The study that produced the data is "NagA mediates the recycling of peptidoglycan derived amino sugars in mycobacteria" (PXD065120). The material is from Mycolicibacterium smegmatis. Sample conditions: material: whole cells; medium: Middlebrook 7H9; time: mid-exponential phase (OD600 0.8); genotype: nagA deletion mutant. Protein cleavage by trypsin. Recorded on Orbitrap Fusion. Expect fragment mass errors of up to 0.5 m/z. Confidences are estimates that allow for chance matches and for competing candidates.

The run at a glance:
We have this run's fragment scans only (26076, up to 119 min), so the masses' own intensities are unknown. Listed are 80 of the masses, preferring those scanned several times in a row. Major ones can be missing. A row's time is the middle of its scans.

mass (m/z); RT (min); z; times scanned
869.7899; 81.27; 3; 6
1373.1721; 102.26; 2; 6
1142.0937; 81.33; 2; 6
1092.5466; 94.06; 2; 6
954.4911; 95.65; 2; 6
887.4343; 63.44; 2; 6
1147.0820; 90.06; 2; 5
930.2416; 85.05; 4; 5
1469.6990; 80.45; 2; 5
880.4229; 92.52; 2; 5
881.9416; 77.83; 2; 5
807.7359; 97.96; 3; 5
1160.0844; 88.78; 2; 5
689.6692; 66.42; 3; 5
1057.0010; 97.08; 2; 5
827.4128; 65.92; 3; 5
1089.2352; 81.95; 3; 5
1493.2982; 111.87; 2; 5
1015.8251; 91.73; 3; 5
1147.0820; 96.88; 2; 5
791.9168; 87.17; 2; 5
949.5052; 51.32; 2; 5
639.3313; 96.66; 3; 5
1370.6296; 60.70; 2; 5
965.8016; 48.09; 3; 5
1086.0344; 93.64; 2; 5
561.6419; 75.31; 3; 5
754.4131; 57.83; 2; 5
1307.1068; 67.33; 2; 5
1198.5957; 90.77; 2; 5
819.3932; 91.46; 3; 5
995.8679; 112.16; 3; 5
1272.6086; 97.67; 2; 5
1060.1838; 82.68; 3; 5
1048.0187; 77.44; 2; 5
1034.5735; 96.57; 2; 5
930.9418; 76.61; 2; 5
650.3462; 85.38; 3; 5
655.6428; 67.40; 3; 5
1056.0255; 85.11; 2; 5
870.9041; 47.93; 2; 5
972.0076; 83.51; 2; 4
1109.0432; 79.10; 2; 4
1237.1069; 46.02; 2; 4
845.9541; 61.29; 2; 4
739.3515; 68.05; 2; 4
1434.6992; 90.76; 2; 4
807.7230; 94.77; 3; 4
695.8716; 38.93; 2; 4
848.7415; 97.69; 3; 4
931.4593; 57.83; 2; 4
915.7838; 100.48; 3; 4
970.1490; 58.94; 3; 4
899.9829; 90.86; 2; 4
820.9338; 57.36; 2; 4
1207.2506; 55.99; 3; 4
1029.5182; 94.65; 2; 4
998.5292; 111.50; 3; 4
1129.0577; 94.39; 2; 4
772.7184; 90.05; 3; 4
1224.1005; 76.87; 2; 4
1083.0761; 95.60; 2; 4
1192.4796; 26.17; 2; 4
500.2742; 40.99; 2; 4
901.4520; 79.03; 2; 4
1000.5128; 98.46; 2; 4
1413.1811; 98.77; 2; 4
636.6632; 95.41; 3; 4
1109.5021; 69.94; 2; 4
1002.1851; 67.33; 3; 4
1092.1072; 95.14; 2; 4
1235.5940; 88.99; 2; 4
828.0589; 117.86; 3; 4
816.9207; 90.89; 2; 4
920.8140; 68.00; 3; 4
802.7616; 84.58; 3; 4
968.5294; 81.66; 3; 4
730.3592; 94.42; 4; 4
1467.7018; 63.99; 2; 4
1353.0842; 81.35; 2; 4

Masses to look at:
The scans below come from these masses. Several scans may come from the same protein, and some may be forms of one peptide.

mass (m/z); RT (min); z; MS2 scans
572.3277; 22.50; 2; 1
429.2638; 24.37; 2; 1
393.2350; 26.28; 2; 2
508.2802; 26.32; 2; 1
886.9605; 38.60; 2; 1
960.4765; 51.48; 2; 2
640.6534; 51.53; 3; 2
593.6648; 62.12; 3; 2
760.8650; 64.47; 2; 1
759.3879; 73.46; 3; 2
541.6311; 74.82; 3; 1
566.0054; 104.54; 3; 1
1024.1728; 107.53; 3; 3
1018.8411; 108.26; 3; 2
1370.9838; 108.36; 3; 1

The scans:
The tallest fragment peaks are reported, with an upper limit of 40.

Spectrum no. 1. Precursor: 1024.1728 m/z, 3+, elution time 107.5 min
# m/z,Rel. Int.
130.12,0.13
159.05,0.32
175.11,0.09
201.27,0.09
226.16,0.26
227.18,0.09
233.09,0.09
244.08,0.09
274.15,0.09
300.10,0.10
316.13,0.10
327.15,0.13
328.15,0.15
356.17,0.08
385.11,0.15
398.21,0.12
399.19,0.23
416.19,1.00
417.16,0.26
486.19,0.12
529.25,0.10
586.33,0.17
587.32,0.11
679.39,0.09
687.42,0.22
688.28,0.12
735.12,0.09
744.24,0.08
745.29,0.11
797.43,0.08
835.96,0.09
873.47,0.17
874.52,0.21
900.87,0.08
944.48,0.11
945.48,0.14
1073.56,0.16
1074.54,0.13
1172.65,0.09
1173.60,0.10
Rank 1: ENLM(+15.99)LKEEVGPDDIAEVVEAWTGIPSGR
Assignment confidence: 0.99
From: Chaperone protein ClpB (clpB, I7G296)
Explained peaks:
mz,ion
159.05,imm W
175.11,y1
226.16,b2-H2O
244.08,b2
398.21,y4-H2O
399.19,y4-NH3
416.19,y4
417.16,y4 13C
486.19,b4-H2O
529.25,y5
586.33,y6
687.42,y7
688.28,y7 13C
745.29,b6
835.96,b15^2
873.47,y8
874.52,b7
900.87,b16^2
944.48,y9
1073.56,y10
1074.54,y10 13C
1172.65,y11

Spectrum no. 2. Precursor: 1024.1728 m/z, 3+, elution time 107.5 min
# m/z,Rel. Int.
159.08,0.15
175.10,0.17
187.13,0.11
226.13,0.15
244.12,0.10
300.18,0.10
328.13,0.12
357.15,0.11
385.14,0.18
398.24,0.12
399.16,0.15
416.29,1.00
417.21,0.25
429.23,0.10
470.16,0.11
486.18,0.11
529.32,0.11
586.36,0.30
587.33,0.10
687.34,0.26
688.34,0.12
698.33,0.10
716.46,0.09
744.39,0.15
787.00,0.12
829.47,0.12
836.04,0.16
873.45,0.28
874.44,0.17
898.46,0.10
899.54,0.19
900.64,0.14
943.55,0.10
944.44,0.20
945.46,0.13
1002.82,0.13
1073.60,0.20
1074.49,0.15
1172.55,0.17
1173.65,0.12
Same precursor as scan 1 and at about the same time. The peaks in common include that scan's y4, y5, y6, y7, y8, y9, y10 and y11.
Rank 1: ENLM(+15.99)LKEEVGPDDIAEVVEAWTGIPSGR
Assignment confidence: 0.99
From: Chaperone protein ClpB (clpB, I7G296)
Explained peaks:
mz,ion
159.08,imm W
175.10,y1
226.13,b2-H2O
244.12,b2
357.15,b3
398.24,y4-H2O
399.16,y4-NH3
416.29,y4
417.21,y4 13C
486.18,b4-H2O
529.32,y5
586.36,y6
587.33,y6 13C
687.34,y7
688.34,y7 13C
836.04,b15^2
873.45,y8
944.44,y9
945.46,y9 13C
1073.60,y10
1074.49,y10 13C
1172.55,y11
1173.65,y11 13C

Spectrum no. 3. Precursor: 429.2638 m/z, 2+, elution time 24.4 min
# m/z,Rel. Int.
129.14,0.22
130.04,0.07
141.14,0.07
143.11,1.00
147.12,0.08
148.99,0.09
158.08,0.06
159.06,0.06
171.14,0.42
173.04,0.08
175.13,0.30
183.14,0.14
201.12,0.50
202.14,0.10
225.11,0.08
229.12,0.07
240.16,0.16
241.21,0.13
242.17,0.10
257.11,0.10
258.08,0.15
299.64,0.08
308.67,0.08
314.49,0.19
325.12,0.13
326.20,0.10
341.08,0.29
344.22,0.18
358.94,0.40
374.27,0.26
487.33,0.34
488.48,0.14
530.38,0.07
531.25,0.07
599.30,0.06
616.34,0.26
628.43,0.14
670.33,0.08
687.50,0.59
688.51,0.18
Rank 1: GLAEIAKR
Assignment confidence: 0.99
From: Oxidoreductase, aldo/keto reductase family (MSMEI_6564, I7FNY1)
Explained peaks:
mz,ion
143.11,a2
158.08,y1-NH3
171.14,b2
175.13,y1
242.17,b3
308.67,y5^2
344.22,y6^2
374.27,y3
487.33,y4
488.48,y4 13C
599.30,y5-NH3
616.34,y5
687.50,y6
688.51,y6 13C

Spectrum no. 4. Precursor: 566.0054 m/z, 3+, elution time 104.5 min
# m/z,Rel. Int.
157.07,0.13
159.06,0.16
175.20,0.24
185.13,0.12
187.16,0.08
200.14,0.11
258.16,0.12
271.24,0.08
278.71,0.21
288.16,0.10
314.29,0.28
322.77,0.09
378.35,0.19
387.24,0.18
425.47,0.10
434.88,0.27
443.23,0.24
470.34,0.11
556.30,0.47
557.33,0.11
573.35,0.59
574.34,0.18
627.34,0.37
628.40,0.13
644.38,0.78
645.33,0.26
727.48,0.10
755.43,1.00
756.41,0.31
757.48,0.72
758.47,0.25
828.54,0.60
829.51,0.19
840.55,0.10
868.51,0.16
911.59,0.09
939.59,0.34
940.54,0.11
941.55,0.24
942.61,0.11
Rank 1: RGQTLAQLALAWVLR
Assignment confidence: 0.99
From: Oxidoreductase, aldo/keto reductase family (MSMEI_6564, I7FNY1)
Explained peaks:
mz,ion
157.07,y1-H2O
159.06,imm W
175.20,y1
271.24,y2-NH3
278.71,b5^2
288.16,y2
314.29,b6^2 or a3
322.77,y5^2
378.35,b7^2
387.24,y3
434.88,b8^2
443.23,b4
470.34,b9^2
556.30,b5
557.33,b5 13C
573.35,y4
574.34,y4 13C
627.34,b6 or y11^2
644.38,y5
645.33,y5 13C
755.43,b7
756.41,b7 13C
757.48,y6
758.47,y6 13C
828.54,y7
829.51,y7 13C
868.51,b8
939.59,b9
940.54,b9 13C
941.55,y8
942.61,y8 13C

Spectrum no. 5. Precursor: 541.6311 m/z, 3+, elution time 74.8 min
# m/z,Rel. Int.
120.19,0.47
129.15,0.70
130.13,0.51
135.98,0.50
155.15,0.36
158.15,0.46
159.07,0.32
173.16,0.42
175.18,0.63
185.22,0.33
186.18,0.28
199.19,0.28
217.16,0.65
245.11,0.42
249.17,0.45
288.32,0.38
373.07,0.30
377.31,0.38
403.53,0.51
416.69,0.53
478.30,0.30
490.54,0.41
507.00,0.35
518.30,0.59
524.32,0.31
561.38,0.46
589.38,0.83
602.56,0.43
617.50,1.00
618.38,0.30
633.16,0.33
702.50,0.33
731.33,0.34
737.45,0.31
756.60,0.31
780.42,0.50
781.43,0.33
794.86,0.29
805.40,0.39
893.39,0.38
Rank 1: RPYTVILFDEIEK
Assignment confidence: 0.90
From: Chaperone protein ClpB (clpB, I7G296)
Explained peaks:
mz,ion
120.19,imm F
129.15,a1 or y1-H2O
135.98,imm Y
518.30,y4 or b4
780.42,y6
893.39,y7

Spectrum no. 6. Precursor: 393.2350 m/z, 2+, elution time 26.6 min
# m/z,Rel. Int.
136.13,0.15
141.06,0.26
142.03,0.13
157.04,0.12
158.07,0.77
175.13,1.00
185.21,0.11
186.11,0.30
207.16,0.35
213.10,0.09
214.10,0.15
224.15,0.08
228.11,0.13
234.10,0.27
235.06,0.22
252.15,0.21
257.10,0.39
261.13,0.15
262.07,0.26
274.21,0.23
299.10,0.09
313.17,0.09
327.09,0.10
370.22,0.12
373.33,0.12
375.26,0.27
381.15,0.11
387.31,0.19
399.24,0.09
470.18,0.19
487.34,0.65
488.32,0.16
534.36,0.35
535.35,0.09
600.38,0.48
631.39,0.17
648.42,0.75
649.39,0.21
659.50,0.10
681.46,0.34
Rank 1: NAINVVR
Assignment confidence: 0.99
From: Chaperone protein ClpB (clpB, I7G296)
Explained peaks:
mz,ion
157.04,y1-H2O
158.07,a2
175.13,y1
186.11,b2
274.21,y2
299.10,b3
373.33,y3
487.34,y4
488.32,y4 13C
600.38,y5

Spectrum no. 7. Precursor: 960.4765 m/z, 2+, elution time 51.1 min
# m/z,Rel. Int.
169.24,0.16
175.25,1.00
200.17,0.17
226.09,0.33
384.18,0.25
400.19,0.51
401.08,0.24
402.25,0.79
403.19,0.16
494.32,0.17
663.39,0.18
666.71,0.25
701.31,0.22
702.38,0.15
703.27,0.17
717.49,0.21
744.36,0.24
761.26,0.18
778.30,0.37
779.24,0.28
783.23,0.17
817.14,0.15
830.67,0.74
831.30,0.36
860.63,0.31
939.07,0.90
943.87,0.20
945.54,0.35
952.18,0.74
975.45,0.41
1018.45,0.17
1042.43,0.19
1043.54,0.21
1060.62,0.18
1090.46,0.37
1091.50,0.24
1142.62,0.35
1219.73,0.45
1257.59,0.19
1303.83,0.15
Rank 1: ATARPTFDDDLVTDQVR
Assignment confidence: 0.99
From: Oxidoreductase, aldo/keto reductase family (MSMEI_6564, I7FNY1)
Explained peaks:
mz,ion
175.25,y1
226.09,b3-H2O
384.18,y3-H2O
400.19,b4
402.25,y3
403.19,y3 13C
717.49,y6 or a7
761.26,y13^2
830.67,y7
860.63,b8
945.54,y8
975.45,b9
1042.43,y9-H2O
1043.54,y9-NH3
1060.62,y9
1090.46,b10
1091.50,b10 13C

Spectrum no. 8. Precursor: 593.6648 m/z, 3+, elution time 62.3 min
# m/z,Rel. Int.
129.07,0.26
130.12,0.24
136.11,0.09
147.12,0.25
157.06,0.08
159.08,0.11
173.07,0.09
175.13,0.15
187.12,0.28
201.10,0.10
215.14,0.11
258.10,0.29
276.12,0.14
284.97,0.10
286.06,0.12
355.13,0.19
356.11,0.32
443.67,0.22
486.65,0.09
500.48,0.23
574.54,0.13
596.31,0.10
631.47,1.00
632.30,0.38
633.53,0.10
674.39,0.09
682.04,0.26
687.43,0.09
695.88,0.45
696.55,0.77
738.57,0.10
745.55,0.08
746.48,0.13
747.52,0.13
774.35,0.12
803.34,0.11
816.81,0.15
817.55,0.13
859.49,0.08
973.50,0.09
Rank 1: RRPYTVILFDEIEK
Assignment confidence: 0.99
From: Chaperone protein ClpB (clpB, I7G296)
Explained peaks:
mz,ion
129.07,a1 or y1-H2O
136.11,imm Y
147.12,y1
157.06,b2^2
258.10,y2-H2O
276.12,y2
443.67,b7^2
500.48,b8^2
631.47,b10^2
674.39,b5
695.88,b11^2
745.55,a6
816.81,b13^2

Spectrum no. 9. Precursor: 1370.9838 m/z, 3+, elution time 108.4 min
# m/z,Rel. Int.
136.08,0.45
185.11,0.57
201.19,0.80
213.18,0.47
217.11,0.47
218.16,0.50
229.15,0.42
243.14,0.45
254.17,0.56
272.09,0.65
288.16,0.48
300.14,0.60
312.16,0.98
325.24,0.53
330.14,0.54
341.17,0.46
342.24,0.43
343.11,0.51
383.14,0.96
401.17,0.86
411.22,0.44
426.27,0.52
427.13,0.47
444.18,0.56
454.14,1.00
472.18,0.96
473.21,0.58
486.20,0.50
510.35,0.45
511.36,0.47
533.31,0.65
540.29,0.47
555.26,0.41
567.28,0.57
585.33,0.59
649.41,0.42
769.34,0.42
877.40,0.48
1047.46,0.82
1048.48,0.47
Rank 1: ESLAAITTAQNLATEMDDEYVSTEHLMVGLATGDSEVAK
Assignment confidence: 0.60
Other contenders: anything else (prob. 0.40)
From: Chaperone protein ClpB (clpB, I7G296), if the peptide is right
Explained peaks:
mz,ion
136.08,imm Y
217.11,b2
218.16,y2
312.16,b3-H2O
330.14,b3
383.14,b4-H2O
401.17,b4
472.18,b5
533.31,y5
567.28,b6-H2O
585.33,b6
769.34,b8-H2O
877.40,y9
1047.46,y11
1048.48,y11 13C

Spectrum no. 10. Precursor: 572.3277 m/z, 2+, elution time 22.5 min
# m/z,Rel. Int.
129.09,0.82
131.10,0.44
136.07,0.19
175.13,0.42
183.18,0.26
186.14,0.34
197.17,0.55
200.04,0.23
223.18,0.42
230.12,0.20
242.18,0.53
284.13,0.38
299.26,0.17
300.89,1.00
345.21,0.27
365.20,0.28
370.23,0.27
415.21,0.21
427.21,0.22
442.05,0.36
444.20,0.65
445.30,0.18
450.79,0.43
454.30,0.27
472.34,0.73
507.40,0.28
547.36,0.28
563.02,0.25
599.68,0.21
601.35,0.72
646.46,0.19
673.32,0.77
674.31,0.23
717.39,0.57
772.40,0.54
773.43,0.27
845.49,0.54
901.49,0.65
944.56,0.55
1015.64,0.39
Rank 1: KAVQAVSDAVR
Assignment confidence: 0.99
From: Chaperone protein ClpB (clpB, I7G296)
Explained peaks:
mz,ion
175.13,y1
183.18,b2-NH3
200.04,b2
299.26,b3
345.21,y3
427.21,b4
547.36,y5
646.46,y6
717.39,y7
845.49,y8
944.56,y9
1015.64,y10

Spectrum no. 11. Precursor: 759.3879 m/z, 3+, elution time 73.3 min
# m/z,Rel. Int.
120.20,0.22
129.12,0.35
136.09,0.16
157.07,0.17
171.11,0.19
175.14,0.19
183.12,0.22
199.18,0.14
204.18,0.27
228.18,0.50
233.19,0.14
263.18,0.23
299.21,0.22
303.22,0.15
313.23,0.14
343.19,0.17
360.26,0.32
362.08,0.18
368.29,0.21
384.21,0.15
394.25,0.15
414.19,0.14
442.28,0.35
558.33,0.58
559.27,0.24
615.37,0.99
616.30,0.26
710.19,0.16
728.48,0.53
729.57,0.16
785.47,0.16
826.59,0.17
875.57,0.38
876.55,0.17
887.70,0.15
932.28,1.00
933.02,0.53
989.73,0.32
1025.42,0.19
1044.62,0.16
Rank 1: AGVADPNRPTGSFMFLGPTGVGK
Assignment confidence: 0.99
From: Chaperone protein ClpB (clpB, I7G296)
Explained peaks:
mz,ion
120.20,imm F
129.12,b2
204.18,y2
228.18,b3
299.21,b4
303.22,y3
313.23,b7^2
343.19,y4-NH3
360.26,y4
414.19,b5
558.33,y6
559.27,y6 13C
615.37,y7
616.30,y7 13C
728.48,y8
729.57,y8 13C
826.59,y16^2
875.57,y9
876.55,y9 13C
932.28,y18^2
989.73,y19^2
1025.42,y20^2

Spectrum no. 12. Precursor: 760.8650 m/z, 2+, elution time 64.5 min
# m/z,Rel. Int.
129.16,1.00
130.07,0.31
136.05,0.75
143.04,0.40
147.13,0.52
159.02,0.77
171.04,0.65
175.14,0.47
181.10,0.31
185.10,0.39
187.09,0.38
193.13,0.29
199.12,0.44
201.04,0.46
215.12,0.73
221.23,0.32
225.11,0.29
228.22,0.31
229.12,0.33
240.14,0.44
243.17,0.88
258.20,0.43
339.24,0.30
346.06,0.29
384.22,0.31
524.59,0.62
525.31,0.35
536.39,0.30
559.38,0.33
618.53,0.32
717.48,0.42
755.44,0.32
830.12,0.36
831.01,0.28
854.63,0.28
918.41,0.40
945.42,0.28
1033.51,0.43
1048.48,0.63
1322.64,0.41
Rank 1: PTFDDDLVTDQVR
Assignment confidence: 0.99
From: Oxidoreductase, aldo/keto reductase family (MSMEI_6564, I7FNY1)
Explained peaks:
mz,ion
171.04,a2
175.14,y1
181.10,b2-H2O
199.12,b2
346.06,b3
384.22,y3-H2O
618.53,y5
717.48,y6
945.42,y8
1322.64,y11

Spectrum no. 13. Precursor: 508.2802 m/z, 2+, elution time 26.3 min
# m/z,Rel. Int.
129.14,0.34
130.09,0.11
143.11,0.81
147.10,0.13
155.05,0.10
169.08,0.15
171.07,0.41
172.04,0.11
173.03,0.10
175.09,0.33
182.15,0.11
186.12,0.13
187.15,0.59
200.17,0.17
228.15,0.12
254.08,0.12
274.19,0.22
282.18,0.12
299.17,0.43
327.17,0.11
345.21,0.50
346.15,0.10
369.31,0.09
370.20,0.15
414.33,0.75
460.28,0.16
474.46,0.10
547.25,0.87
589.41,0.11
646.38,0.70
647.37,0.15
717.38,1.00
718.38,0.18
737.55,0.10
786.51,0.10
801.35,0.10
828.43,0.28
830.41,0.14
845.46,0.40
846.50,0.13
Compared with scan 10, this peptide measures about 128.10 Da lighter. Recurring here: scan 10's y1, y3, y5, y6, y7 and y8. Moved by the same mass: that scan's b3 to 171.07 (b2 here), b4 to 299.17 (b3 here).
Rank 1: AVQAVSDAVR
Assignment confidence: 0.99
From: Chaperone protein ClpB (clpB, I7G296)
Explained peaks:
mz,ion
143.11,a2
171.07,b2
175.09,y1
274.19,y2
282.18,b3-NH3
299.17,b3
327.17,y3-H2O
345.21,y3
370.20,b4
460.28,y4
547.25,y5
646.38,y6
647.37,y6 13C
717.38,y7
718.38,y7 13C
828.43,y8-NH3
845.46,y8
846.50,y8 13C

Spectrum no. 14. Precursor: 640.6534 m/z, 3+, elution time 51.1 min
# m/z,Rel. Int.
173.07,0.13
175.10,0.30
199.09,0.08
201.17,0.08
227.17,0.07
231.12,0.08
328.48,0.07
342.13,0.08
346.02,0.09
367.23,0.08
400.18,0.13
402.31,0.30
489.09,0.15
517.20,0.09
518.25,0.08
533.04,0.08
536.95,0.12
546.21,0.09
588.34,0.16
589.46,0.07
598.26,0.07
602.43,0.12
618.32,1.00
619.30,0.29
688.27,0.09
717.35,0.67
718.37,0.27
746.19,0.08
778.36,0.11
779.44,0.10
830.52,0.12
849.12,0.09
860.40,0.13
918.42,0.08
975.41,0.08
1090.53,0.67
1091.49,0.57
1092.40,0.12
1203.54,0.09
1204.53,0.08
The same neutral mass as scan 7, in a different charge state and at about the same time. Recurring here: scan 7's b4, b8, b9, b10, y1, y3 and y7.
Rank 1: ATARPTFDDDLVTDQVR
Assignment confidence: 0.99
From: Oxidoreductase, aldo/keto reductase family (MSMEI_6564, I7FNY1)
Explained peaks:
mz,ion
173.07,b2
175.10,y1
227.17,b3-NH3
400.18,b4
402.31,y3
517.20,y4
536.95,b10-H2O^2
546.21,b10^2
588.34,y10^2
598.26,b6
602.43,b11^2
618.32,y5
619.30,y5 13C
717.35,y6
718.37,y6 13C
830.52,y7
860.40,b8
975.41,b9
1090.53,b10
1091.49,b10 13C
1203.54,b11
1204.53,b11 13C

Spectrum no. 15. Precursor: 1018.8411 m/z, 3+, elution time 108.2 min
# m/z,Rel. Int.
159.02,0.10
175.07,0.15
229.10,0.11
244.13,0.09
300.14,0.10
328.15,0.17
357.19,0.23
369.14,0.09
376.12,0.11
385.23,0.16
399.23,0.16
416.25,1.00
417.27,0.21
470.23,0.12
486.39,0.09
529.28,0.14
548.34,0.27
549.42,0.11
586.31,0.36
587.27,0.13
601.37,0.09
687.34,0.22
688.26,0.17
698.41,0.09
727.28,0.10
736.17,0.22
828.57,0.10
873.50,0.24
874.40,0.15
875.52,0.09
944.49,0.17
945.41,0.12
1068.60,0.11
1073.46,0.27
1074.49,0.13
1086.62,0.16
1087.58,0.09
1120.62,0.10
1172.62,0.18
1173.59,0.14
Compared with scan 1, this peptide measures about 16.00 Da lighter. Shared peaks include that scan's y4, y5, y6, y7, y8, y9, y10 and y11.
Rank 1: ENLMLKEEVGPDDIAEVVEAWTGIPSGR
Assignment confidence: 0.99
From: Chaperone protein ClpB (clpB, I7G296)
Explained peaks:
mz,ion
159.02,imm W
175.07,y1
244.13,b2
357.19,b3
399.23,y4-NH3
416.25,y4
417.27,y4 13C
470.23,b4-H2O
529.28,y5
586.31,y6
587.27,y6 13C
601.37,b5
687.34,y7
736.17,b13^2 or y14^2
873.50,y8
874.40,y8 13C
944.49,y9
945.41,y9 13C
1068.60,b9-H2O
1073.46,y10
1074.49,y10 13C
1086.62,b9
1087.58,b9 13C
1172.62,y11
1173.59,y11 13C

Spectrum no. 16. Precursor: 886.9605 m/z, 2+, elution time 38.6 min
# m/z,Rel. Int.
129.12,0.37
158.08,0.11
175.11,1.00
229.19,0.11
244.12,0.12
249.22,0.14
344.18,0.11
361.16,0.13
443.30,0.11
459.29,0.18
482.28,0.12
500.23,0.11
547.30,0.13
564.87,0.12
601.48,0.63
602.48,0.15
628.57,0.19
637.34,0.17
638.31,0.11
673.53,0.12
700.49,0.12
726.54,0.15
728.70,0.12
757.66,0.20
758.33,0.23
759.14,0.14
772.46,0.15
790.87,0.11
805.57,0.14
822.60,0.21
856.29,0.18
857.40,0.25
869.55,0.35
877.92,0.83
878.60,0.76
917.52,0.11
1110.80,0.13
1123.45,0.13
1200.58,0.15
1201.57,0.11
Rank 1: ELKEQLDTLRGEADR
Assignment confidence: 0.99
From: Chaperone protein ClpB (clpB, I7G296)
Explained peaks:
mz,ion
158.08,y1-NH3
175.11,y1
344.18,y3-NH3
361.16,y3
459.29,y8^2
482.28,b4-H2O
500.23,b4
547.30,y5
628.57,b5 or y11-H2O^2
637.34,y11^2
822.60,y14^2
856.29,b7
877.92,p-H2O^2
917.52,y8

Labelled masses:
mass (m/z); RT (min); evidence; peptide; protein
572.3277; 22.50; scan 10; KAVQAVSDAVR; clpB
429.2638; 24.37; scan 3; GLAEIAKR; Oxidoreductase, aldo/keto reductase family (I7FNY1)
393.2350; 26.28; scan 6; NAINVVR; clpB
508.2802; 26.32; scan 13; AVQAVSDAVR; clpB
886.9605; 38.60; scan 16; ELKEQLDTLRGEADR; clpB
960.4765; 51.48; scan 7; ATARPTFDDDLVTDQVR; Oxidoreductase, aldo/keto reductase family (I7FNY1)
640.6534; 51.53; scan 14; ATARPTFDDDLVTDQVR; Oxidoreductase, aldo/keto reductase family (I7FNY1)
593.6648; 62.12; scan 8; RRPYTVILFDEIEK; clpB
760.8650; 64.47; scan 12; PTFDDDLVTDQVR; Oxidoreductase, aldo/keto reductase family (I7FNY1)
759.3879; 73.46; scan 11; AGVADPNRPTGSFMFLGPTGVGK; clpB
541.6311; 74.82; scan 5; RPYTVILFDEIEK; clpB
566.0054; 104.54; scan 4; RGQTLAQLALAWVLR; Oxidoreductase, aldo/keto reductase family (I7FNY1)
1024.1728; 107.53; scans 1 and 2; ENLM(+15.99)LKEEVGPDDIAEVVEAWTGIPSGR; clpB
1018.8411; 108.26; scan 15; ENLMLKEEVGPDDIAEVVEAWTGIPSGR; clpB
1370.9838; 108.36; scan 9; ESLAAITTAQNLATEMDDEYVSTEHLMVGLATGDSEVAK (uncertain); clpB, if the peptide is right

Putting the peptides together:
- Scans 1, 2, 5, 6, 8, 10, 11, 13, 15 and 16: 8 peptides of Chaperone protein ClpB (clpB, I7G296). These scans cover residues 468-489, 525-552, 577-587, 591-613 and 670-683 of its 848 residues. Scan 9 may belong here too.
- Scans 3, 4, 7, 12 and 14: 4 peptides of Oxidoreductase, aldo/keto reductase family (MSMEI_6564, I7FNY1). These scans cover residues 258-274 and 279-301 of its 356 residues.